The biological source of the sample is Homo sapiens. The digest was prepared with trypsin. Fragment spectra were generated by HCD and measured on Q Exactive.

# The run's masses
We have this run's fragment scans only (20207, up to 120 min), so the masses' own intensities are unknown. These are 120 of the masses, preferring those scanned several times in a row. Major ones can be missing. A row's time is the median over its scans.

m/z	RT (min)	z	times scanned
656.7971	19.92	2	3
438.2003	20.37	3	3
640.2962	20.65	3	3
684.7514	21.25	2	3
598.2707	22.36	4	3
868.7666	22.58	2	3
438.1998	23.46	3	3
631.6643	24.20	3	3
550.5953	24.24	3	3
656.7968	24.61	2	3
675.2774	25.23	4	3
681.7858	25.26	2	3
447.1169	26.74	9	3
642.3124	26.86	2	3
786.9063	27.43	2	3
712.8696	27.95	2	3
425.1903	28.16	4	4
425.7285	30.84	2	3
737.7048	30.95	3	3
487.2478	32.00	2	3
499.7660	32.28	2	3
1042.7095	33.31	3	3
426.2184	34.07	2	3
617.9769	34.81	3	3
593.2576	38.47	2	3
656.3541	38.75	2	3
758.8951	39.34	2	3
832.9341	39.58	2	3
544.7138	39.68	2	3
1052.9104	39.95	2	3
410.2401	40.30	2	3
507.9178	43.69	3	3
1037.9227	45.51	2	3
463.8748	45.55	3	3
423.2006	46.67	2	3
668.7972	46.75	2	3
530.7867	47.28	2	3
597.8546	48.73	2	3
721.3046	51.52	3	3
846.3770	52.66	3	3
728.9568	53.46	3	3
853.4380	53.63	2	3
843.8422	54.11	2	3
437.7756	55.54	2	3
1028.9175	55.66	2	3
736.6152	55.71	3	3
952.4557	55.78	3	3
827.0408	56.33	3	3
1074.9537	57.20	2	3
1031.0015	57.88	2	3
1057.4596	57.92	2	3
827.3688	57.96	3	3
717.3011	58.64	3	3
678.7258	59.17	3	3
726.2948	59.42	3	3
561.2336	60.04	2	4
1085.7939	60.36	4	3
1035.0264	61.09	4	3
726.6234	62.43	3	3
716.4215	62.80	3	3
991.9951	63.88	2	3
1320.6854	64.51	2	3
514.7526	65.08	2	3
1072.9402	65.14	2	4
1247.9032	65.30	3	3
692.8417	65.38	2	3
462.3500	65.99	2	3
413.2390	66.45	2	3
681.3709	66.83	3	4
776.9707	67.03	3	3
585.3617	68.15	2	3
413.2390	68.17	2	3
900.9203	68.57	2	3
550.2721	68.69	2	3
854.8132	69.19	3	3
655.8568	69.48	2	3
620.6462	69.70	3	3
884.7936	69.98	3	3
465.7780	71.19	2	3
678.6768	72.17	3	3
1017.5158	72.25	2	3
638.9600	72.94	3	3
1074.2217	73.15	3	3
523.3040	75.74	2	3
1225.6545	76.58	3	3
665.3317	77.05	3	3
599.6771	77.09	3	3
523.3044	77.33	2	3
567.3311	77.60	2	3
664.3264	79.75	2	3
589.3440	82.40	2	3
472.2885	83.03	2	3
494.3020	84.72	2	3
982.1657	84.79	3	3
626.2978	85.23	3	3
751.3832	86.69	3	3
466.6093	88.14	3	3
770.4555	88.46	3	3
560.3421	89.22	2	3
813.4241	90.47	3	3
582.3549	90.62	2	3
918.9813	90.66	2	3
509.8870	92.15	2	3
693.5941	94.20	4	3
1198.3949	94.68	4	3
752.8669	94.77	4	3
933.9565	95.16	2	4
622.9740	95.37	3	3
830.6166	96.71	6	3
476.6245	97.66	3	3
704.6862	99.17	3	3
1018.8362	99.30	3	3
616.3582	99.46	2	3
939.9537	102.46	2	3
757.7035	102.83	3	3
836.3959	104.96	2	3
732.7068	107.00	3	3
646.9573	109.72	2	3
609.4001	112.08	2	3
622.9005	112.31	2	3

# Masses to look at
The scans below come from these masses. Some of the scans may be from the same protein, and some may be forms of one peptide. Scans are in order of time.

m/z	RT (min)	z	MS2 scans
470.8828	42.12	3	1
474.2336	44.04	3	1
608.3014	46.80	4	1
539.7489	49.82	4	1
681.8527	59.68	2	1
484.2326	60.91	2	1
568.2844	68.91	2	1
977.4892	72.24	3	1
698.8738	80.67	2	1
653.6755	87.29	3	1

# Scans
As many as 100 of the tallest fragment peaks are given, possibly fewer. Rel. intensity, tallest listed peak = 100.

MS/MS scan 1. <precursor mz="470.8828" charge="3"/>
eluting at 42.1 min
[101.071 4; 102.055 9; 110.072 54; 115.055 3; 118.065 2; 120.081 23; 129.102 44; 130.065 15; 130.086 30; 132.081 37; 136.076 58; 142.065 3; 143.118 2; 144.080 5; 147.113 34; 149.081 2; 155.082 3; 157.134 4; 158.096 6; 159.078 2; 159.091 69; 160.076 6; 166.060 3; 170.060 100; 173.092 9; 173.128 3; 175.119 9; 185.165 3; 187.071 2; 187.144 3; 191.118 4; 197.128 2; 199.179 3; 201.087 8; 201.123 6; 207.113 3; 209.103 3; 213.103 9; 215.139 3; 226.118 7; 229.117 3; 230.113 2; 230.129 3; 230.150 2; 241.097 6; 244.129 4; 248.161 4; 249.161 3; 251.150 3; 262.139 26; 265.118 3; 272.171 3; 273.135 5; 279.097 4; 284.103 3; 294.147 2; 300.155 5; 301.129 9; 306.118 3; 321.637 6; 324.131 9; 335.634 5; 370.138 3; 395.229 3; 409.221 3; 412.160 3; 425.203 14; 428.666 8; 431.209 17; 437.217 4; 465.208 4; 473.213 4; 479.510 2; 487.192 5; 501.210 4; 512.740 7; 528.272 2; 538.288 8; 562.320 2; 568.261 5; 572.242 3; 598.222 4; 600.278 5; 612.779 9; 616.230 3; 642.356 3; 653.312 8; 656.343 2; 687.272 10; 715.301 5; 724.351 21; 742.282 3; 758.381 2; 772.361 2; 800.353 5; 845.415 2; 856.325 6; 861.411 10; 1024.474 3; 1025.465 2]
Best candidate: WAEYHADIYDK (high)
Protein: 14 kDa phosphohistidine phosphatase (PHPT1, Q9NRX4)
Annotation:
102.055,immonium E
110.072,immonium H
129.102,y1-H2O
130.086,y1-NH3
136.076,immonium Y
147.113,y1
159.078,internal AD-CO
159.091,immonium W
173.092,internal AE-CO
187.071,internal AD
201.087,internal AE
201.123,internal DI-CO
209.103,internal HA
213.103,y3^2
229.117,internal DI
230.129,a2
244.129,y2-H2O
262.139,y2
273.135,internal YH-CO
279.097,internal YD
300.155,internal ADI
301.129,internal YH
324.131,internal HAD
425.203,y3
431.209,y7^2
437.217,internal HADI
465.208,precursor-NH3^3
487.192,internal YHAD
501.210,internal AEYH
512.740,y8^2
538.288,y4
568.261,y9-H2O^2
612.779,y10^2
653.312,y5
724.351,y6
861.411,y7
1024.474,y8

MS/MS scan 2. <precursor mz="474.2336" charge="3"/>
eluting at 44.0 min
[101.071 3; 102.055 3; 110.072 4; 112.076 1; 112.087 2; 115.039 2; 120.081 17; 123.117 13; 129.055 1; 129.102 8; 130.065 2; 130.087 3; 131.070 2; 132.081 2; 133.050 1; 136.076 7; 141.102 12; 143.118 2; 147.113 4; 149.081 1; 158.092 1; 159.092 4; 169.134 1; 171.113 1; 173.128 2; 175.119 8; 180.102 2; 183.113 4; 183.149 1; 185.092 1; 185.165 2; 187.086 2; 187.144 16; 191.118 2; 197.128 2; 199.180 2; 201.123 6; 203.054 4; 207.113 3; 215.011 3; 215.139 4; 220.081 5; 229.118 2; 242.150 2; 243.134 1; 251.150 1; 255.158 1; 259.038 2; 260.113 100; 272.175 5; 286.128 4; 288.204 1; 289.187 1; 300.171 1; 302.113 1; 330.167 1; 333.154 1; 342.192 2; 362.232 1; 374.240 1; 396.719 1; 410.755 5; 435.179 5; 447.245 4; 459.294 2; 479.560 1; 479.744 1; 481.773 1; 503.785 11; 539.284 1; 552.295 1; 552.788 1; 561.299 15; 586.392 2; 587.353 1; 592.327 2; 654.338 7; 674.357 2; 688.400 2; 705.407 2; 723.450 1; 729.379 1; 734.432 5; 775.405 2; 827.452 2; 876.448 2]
Best candidate: no peptide assigned

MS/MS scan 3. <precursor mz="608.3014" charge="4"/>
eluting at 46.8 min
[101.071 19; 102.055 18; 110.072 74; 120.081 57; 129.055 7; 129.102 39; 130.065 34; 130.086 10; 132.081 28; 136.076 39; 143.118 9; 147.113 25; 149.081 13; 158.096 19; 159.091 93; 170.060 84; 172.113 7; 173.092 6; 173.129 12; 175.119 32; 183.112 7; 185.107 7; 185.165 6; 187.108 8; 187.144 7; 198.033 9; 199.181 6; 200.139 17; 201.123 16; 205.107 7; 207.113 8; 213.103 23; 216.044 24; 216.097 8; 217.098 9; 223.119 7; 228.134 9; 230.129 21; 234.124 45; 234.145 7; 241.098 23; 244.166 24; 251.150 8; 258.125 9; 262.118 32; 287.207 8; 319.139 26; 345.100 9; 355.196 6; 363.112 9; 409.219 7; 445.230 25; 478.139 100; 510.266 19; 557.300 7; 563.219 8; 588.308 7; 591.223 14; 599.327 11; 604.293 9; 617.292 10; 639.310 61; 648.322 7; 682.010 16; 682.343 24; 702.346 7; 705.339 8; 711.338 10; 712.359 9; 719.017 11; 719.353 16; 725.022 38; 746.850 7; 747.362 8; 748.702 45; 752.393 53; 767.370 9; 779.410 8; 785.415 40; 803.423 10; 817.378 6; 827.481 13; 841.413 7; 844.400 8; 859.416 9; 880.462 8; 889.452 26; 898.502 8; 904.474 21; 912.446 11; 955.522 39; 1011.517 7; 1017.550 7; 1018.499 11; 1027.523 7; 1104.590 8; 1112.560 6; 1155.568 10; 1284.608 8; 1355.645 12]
Best candidate: WAETVRPEEVSQEHIETAYR (high)
Protein: Ubiquitin carboxyl-terminal hydrolase 48 (USP48, Q86UV5)
Annotation:
101.071,immonium Q
102.055,immonium E
110.072,immonium H
136.076,immonium Y
159.091,immonium W
175.119,y1
230.129,a2
258.125,b2
409.219,y3
445.230,y7^2
510.266,y4
617.292,y10^2
639.310,y5
648.322,y16^3
682.010,y17^3
682.343,y17^3 13C
725.022,y18^3
748.702,y19^3
752.393,y6
844.400,y14^2
889.452,y7
1018.499,y8
Likely co-fragmented peptide: NFGIGQDIQPK, charge 2, m/z 608.82; its peaks: y1 147.113, y2 244.166, b2 262.118, b3 319.139, y7 785.415, y8 898.502, y9 955.522

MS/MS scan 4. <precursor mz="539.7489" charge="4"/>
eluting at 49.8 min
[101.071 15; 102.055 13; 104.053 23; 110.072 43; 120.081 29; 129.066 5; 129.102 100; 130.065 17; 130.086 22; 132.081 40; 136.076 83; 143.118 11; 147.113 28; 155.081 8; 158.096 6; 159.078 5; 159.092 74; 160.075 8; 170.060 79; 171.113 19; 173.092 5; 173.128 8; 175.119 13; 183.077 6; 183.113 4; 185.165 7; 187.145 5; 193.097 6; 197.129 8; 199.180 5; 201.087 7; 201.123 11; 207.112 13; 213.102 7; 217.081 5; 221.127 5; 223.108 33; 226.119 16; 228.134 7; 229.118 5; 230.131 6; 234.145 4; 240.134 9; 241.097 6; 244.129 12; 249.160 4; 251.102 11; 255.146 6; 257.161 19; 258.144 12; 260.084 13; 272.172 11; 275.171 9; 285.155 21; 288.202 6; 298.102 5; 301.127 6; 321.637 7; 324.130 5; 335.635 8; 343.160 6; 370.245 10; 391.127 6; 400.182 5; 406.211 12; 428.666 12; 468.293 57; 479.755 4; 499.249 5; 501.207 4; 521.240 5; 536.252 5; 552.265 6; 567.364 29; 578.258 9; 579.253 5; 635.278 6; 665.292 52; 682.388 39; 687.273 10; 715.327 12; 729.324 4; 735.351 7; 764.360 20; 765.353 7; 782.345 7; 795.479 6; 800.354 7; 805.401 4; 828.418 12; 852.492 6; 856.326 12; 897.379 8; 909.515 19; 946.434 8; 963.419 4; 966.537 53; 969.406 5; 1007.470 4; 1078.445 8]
Best candidate: WAEYHADIYDKVSGDMQK (high)
Protein: 14 kDa phosphohistidine phosphatase (PHPT1, Q9NRX4)
Annotation:
101.071,immonium Q
102.055,immonium E
104.053,immonium M
110.072,immonium H
129.102,y1-H2O
130.086,y1-NH3
136.076,immonium Y
147.113,y1
159.092,immonium W
226.119,internal VSG-H2O
230.131,a2
244.129,internal VSG
257.161,y2-H2O
258.144,y2-NH3
275.171,y2
324.130,internal HAD
391.127,internal SGDM
406.211,y3
501.207,internal AEYH
521.240,y4
536.252,y14^3
578.258,y5
665.292,y6
735.351,y13^2
764.360,y7
Likely co-fragmented peptide: IGGGIDVPVPR, charge 2, m/z 540.32; its peaks: b2 171.113, y1 175.119, b3 228.134, y2 272.172, b4 285.155, y4 468.293, y5 567.364, y6 682.388, y8 852.492, y9 909.515, y10 966.537

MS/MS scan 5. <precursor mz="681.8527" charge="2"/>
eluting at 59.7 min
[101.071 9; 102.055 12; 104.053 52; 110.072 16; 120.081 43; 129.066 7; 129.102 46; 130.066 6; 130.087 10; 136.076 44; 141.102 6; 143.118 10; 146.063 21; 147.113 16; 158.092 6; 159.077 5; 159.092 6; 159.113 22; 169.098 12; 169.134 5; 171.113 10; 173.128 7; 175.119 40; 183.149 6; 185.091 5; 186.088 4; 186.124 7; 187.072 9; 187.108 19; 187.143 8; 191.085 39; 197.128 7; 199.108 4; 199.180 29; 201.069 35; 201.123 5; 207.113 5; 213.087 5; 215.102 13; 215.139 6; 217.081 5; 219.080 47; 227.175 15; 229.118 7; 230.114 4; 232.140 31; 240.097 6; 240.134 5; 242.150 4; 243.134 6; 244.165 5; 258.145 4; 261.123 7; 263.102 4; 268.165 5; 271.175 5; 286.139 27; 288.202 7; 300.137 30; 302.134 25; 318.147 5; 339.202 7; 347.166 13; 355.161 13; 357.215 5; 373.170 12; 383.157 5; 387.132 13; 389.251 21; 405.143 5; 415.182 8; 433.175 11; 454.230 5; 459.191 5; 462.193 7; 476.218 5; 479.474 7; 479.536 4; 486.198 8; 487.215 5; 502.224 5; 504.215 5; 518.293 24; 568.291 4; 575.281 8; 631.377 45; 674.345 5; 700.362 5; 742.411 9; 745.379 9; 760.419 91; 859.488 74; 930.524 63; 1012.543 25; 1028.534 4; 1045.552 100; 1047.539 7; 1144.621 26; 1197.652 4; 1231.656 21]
Best candidate: MSVDAVEIETLR (high)
Protein: General transcription factor II-I (GTF2I, P78347)
Annotation:
102.055,immonium E
104.053,immonium M
143.118,internal AV-CO
158.092,y1-NH3
159.077,internal DA-CO
159.113,internal SV-CO
169.098,internal SV-H2O
171.113,internal AV
175.119,y1
187.072,internal DA
187.108,internal SV
187.143,internal TL-CO
191.085,a2
197.128,internal TL-H2O
201.069,b2-H2O
201.123,internal VE-CO
215.102,internal VD
215.139,internal TL
219.080,b2
229.118,internal VE
243.134,internal EI
271.175,y2-NH3
286.139,internal VDA
288.202,y2
300.137,b3-H2O
302.134,internal SVD
318.147,b3
373.170,internal SVDA
389.251,y3
415.182,internal DAVE
433.175,b4
476.218,a5
486.198,b5-H2O
504.215,b5
518.293,y4
631.377,y5
742.411,y6-H2O
760.419,y6
859.488,y7
930.524,y8
1028.534,y9-NH3
1045.552,y9
1144.621,y10
1231.656,y11

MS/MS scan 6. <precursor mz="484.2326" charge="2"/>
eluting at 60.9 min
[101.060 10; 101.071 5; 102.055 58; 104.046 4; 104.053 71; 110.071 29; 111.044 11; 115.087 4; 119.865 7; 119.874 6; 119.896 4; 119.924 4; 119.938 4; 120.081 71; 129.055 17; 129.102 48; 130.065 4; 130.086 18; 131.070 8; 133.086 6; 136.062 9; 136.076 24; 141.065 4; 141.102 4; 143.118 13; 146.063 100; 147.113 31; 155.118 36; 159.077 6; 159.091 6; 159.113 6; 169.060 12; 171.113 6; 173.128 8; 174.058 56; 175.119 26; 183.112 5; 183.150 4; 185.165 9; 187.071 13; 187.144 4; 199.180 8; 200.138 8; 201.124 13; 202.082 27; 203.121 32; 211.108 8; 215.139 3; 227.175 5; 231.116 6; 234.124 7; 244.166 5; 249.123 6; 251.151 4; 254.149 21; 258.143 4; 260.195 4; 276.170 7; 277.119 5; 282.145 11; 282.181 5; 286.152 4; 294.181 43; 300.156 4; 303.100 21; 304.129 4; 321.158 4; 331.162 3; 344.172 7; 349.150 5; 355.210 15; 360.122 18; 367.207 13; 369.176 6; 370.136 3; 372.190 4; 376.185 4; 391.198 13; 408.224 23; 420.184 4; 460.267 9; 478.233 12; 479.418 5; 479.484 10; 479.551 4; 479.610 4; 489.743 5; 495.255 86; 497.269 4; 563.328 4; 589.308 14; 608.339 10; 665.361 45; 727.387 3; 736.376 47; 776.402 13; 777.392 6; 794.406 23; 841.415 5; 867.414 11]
Best candidate: (ac)-MEGISNFK (high)
Protein: Lymphokine-activated killer T-cell-originated protein kinase (PBK, Q96KB5)
Annotation:
102.055,immonium E
104.053,immonium M
120.081,immonium F
129.102,y1-H2O
130.086,y1-NH3
143.118,internal GI-CO
146.063,a1
147.113,y1
159.077,internal EG-CO
169.060,internal EG-H2O
171.113,internal GI
173.128,internal IS-CO
174.058,b1
183.112,internal IS-H2O
187.071,internal EG
201.124,internal IS
202.082,internal SN
258.143,internal GIS
276.170,y2-H2O
282.145,internal EGI-H2O
294.181,y2
300.156,internal EGI
303.100,b2
349.150,internal SNF
360.122,b3
372.190,internal GISN
391.198,y3-NH3
408.224,y3
478.233,y4-NH3
495.255,y4
608.339,y5
665.361,y6
794.406,y7

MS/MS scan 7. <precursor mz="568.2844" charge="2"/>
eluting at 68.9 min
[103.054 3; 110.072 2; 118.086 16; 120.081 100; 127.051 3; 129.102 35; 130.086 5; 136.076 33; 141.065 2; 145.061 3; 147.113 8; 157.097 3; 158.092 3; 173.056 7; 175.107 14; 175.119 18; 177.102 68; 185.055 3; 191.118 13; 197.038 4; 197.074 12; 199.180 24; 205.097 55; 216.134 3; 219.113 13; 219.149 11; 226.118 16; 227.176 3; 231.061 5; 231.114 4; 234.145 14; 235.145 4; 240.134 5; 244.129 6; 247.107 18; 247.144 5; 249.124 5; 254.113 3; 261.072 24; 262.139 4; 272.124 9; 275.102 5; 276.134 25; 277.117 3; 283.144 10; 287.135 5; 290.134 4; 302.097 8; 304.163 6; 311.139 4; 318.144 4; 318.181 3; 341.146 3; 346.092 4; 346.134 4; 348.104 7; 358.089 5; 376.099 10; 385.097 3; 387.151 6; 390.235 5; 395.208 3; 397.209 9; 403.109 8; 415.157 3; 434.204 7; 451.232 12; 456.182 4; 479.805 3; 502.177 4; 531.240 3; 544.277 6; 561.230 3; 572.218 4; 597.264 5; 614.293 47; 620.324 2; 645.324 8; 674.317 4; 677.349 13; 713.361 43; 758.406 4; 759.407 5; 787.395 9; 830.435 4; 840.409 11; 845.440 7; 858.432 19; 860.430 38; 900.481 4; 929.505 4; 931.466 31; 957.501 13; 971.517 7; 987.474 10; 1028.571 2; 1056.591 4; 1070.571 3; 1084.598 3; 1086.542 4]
Best candidate: GFAFVYFER (high)
Protein: Transformer-2 protein homolog alpha (TRA2A, Q13595)
Annotation:
120.081,immonium F
136.076,immonium Y
158.092,y1-NH3
175.119,y1
177.102,a2
191.118,internal FA-CO
205.097,b2
219.113,internal FA
219.149,internal FV-CO
247.144,internal FV
249.124,internal FE-CO
276.134,b3
277.117,internal FE
283.144,internal YF-CO
287.135,y2-NH3
304.163,y2
311.139,internal YF
318.181,internal AFV
434.204,y3-NH3
451.232,y3
597.264,y4-NH3
614.293,y4
713.361,y5
860.430,y6
931.466,y7
Likely co-fragmented peptide: IISSDRDLLAVVFYGTEKDK, charge 4, m/z 568.06; its peaks: y1 147.113, b2 227.176, y2 262.139, y3 390.235, y5 620.324, y6 677.349, b7 787.395, y7 840.409, b8 900.481, y8 987.474, b10 1084.598, y9 1086.542

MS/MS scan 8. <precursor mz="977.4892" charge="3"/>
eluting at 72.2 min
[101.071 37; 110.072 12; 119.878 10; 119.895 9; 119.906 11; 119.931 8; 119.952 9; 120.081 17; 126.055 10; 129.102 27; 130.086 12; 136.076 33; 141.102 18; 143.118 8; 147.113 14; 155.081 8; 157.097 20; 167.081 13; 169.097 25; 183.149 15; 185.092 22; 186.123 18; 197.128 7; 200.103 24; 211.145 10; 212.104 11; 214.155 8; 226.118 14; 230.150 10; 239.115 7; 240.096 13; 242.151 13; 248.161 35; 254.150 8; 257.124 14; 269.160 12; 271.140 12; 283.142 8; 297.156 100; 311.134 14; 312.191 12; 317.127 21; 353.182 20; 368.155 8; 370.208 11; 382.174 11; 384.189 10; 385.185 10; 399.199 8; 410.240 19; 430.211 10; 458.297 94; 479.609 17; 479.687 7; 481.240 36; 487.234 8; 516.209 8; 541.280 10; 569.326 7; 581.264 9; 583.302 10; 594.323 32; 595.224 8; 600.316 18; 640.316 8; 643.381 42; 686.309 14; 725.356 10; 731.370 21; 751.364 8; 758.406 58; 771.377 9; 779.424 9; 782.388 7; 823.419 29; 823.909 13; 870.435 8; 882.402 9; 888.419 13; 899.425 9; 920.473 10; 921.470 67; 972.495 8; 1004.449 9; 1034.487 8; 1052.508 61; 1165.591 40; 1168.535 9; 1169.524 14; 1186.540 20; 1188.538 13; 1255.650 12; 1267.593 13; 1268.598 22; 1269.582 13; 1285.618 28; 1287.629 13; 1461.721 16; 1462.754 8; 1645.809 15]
Best candidate: MGQLGLGNQTDAVPSPAQIMYN(deam)GQPITK (high)
Protein: Protein RCC2 (RCC2, Q9P258)
Annotation:
101.071,immonium Q
129.102,y1-H2O
130.086,y1-NH3
136.076,immonium Y
141.102,internal PA-CO
147.113,y1
157.097,internal PS-CO
167.081,internal PS-H2O
169.097,internal PA
183.149,internal PI-CO
185.092,internal PS
197.128,internal VP
200.103,internal AQ
211.145,internal PI
214.155,internal QL-CO
226.118,internal QP
230.150,y2-H2O
242.151,internal QL
248.161,y2
283.142,internal GQP
297.156,internal PAQ
312.191,internal PIT
317.127,b3
353.182,internal PSPA
384.189,internal SPAQ
410.240,internal PAQI
430.211,b4
458.297,y4
481.240,internal PSPAQ
487.234,b5
541.280,internal PAQIM
569.326,y5-NH3
583.302,y10^2
594.323,internal PSPAQI
600.316,b6
640.316,b7-NH3
643.381,y6
731.370,y13^2
758.406,y7
771.377,b8
823.419,y15^2
882.402,b9-NH3
899.425,b9
921.470,y8
1034.487,y9-H2O
1052.508,y9
1165.591,y10
1168.535,b12-H2O
1169.524,b12-NH3
1186.540,b12
1267.593,b13-H2O
1268.598,b13-NH3
1285.618,b13
1461.721,y13
1645.809,y15

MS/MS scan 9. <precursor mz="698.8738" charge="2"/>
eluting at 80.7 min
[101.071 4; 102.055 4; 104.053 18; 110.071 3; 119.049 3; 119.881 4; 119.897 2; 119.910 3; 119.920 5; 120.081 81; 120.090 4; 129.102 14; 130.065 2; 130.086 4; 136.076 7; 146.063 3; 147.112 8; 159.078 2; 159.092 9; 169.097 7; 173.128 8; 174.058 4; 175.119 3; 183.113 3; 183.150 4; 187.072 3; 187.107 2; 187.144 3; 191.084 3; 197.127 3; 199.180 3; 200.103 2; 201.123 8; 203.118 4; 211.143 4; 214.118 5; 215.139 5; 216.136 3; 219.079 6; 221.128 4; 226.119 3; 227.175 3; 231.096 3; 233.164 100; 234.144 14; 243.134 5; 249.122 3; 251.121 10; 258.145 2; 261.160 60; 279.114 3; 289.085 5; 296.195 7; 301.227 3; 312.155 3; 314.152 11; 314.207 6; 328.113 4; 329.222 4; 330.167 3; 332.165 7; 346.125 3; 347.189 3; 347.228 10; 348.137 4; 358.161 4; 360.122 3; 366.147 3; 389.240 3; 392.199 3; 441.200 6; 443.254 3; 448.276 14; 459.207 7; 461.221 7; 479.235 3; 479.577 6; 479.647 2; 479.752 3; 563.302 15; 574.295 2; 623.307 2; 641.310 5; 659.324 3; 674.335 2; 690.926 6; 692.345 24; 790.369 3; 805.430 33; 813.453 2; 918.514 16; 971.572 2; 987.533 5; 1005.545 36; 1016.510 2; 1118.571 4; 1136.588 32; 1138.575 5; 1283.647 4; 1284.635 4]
Best candidate: LFMSLLEDTLSK (high)
Protein: Ubiquitin carboxyl-terminal hydrolase 48 (USP48, Q86UV5)
Annotation:
102.055,immonium E
104.053,immonium M
120.081,immonium F
129.102,y1-H2O
130.086,y1-NH3
147.112,y1
173.128,internal SL-CO
183.113,internal SL-H2O
187.144,internal TL-CO
191.084,internal MS-CO
197.127,internal TL-H2O
199.180,internal LL-CO
201.123,internal SL
215.139,internal TL
216.136,y2-H2O
219.079,internal MS
227.175,internal LL
233.164,a2
234.144,y2
243.134,internal LE
251.121,internal FM-CO
261.160,b2
279.114,internal FM
296.195,internal SLL-H2O
312.155,internal DTL-H2O
314.152,internal MSL-H2O
314.207,internal SLL
328.113,internal EDT-H2O
329.222,y3-H2O
330.167,internal DTL
332.165,internal MSL
346.125,internal EDT
347.228,y3
348.137,internal FMS-H2O
358.161,internal LED
366.147,internal FMS
392.199,b3
448.276,y4
459.207,internal LEDT
461.221,b4-H2O
479.235,b4
563.302,y5
674.335,y6-H2O
692.345,y6
805.430,y7
918.514,y8
987.533,y9-H2O
1005.545,y9
1118.571,y10-H2O
1136.588,y10
1283.647,y11

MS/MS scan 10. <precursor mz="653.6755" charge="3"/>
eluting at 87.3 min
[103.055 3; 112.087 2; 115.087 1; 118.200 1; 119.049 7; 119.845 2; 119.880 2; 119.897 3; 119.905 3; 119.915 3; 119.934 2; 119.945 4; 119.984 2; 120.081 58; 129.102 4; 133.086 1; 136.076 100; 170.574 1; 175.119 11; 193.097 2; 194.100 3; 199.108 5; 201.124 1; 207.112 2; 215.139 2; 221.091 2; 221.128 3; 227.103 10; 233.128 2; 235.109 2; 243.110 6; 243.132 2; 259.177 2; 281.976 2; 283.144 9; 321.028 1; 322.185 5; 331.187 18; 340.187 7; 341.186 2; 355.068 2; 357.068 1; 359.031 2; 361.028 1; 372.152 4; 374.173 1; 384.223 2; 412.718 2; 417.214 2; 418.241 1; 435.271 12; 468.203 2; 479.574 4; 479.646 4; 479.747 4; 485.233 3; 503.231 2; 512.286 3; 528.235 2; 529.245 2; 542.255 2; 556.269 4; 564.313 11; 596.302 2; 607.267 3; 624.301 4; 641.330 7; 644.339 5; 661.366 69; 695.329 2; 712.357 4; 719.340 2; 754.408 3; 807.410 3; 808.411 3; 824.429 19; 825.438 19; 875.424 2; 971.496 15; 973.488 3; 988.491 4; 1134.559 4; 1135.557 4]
Best candidate: IGVNQELAYFYPELFR (high)
Protein: Alpha-S1-casein (CSN1S1, P02662, Bos taurus), a common contaminant
Annotation:
112.087,immonium R-NH3
120.081,immonium F
136.076,immonium Y
175.119,y1
199.108,internal PE-CO
207.112,internal AY-CO
215.139,internal EL-CO
227.103,internal PE
235.109,internal AY
243.110,internal NQ
243.132,internal EL
322.185,y2
331.187,y5^2
340.187,internal PEL
372.152,internal NQE
384.223,b4
412.718,y6^2
418.241,y3-NH3
435.271,y3
485.233,internal NQEL
512.286,b5
564.313,y4
624.301,b6-NH3
641.330,b6
644.339,y5-NH3
661.366,y5
754.408,b7
807.410,y6-NH3
808.411,b8-NH3
824.429,y6
825.438,b8
971.496,y7
1134.559,y8
1135.557,y8 13C

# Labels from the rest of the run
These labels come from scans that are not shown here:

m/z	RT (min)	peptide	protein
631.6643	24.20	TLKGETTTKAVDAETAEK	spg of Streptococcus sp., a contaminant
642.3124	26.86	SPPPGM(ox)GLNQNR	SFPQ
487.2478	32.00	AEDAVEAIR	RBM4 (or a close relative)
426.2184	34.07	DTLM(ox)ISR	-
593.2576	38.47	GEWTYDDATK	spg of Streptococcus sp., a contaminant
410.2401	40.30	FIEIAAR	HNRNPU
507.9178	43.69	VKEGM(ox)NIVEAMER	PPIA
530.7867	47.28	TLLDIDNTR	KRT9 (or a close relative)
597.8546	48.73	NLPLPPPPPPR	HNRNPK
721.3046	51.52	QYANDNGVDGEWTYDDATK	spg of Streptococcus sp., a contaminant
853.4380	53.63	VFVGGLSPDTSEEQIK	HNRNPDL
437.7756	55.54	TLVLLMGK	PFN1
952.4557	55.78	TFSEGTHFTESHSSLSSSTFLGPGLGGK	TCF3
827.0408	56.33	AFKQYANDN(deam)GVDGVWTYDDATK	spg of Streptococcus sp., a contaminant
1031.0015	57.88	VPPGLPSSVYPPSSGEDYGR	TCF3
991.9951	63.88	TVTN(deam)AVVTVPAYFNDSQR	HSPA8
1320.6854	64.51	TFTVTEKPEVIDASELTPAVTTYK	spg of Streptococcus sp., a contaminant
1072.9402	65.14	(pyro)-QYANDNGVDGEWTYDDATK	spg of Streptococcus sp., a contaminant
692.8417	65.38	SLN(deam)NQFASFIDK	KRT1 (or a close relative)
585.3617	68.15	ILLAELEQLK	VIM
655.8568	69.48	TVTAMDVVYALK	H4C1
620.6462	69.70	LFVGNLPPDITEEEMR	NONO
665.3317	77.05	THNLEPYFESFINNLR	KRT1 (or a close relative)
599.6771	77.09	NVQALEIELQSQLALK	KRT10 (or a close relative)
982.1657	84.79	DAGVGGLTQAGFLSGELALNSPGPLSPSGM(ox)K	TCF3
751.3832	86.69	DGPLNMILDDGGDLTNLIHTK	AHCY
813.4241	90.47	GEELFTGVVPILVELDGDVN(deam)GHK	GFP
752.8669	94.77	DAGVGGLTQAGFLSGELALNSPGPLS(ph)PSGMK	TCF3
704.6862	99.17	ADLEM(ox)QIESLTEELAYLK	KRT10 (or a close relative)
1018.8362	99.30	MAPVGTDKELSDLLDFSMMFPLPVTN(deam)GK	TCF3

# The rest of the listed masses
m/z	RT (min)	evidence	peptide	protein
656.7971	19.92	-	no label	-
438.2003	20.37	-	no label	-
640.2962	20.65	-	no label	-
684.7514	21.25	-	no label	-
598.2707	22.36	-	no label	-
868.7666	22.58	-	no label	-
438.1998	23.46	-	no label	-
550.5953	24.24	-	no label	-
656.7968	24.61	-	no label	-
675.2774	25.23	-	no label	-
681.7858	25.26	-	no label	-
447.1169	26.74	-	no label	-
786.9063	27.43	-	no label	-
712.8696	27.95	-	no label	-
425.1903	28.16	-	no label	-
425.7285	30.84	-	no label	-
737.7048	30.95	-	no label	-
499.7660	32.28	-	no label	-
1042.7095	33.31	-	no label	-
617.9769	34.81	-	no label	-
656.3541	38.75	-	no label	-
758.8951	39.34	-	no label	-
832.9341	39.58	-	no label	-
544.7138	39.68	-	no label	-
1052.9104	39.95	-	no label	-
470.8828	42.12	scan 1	WAEYHADIYDK	PHPT1
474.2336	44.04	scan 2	no label	-
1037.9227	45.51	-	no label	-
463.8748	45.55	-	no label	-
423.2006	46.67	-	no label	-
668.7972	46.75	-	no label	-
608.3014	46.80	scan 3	WAETVRPEEVSQEHIETAYR	USP48
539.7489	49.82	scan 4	WAEYHADIYDKVSGDMQK	PHPT1
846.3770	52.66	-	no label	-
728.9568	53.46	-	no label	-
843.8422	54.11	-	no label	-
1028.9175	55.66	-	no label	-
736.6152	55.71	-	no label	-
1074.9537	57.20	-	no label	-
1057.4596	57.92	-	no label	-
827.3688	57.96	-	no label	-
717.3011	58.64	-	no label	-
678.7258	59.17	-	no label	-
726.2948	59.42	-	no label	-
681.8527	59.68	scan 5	MSVDAVEIETLR	GTF2I
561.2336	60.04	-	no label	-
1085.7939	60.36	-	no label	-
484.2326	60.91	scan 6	(ac)-MEGISNFK	PBK
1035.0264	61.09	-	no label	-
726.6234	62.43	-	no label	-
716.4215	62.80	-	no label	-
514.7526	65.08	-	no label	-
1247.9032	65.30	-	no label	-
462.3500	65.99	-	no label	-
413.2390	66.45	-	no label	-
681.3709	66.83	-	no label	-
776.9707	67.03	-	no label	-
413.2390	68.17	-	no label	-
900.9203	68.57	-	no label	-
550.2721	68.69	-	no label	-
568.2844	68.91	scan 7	GFAFVYFER	TRA2A
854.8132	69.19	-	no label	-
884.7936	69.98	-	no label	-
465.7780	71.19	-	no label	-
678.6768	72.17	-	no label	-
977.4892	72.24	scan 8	MGQLGLGNQTDAVPSPAQIMYN(deam)GQPITK	RCC2
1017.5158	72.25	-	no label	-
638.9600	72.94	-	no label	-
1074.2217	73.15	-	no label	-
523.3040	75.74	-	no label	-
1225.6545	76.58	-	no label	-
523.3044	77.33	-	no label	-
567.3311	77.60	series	likely a PEG-type polymer or detergent, in a series with steps of C2H4O	-
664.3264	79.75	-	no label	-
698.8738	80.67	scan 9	LFMSLLEDTLSK	USP48
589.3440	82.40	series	likely a PEG-type polymer or detergent, in a series with steps of C2H4O	-
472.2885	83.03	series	likely a PEG-type polymer or detergent, in a series with steps of C2H4O	-
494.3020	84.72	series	likely a PEG-type polymer or detergent, in a series with steps of C2H4O	-
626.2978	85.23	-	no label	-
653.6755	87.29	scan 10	IGVNQELAYFYPELFR	CSN1S1 of Bos taurus, a contaminant
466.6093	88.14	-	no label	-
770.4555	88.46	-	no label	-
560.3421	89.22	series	likely a PEG-type polymer or detergent, in a series with steps of C2H4O	-
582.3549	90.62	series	likely a PEG-type polymer or detergent, in a series with steps of C2H4O	-
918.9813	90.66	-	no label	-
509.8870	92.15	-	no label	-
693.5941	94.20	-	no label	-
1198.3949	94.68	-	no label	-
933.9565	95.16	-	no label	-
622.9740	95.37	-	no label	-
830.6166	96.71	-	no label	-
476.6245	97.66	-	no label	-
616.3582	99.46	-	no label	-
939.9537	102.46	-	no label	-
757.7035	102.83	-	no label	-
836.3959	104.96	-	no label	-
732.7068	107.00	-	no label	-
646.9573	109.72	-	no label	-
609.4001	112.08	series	likely a PEG-type polymer or detergent, in a series with steps of C2H4O	-
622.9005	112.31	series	likely a PEG-type polymer or detergent, in a series with steps of C2H4O	-

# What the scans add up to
- Scans 1 and 4: 2 peptides of 14 kDa phosphohistidine phosphatase (PHPT1, Q9NRX4). These scans cover residues 49-66 of its 125 residues.
- Scans 3 and 9: 2 peptides of Ubiquitin carboxyl-terminal hydrolase 48 (USP48, Q86UV5). These scans cover residues 14-33 and 188-199 of its 1035 residues.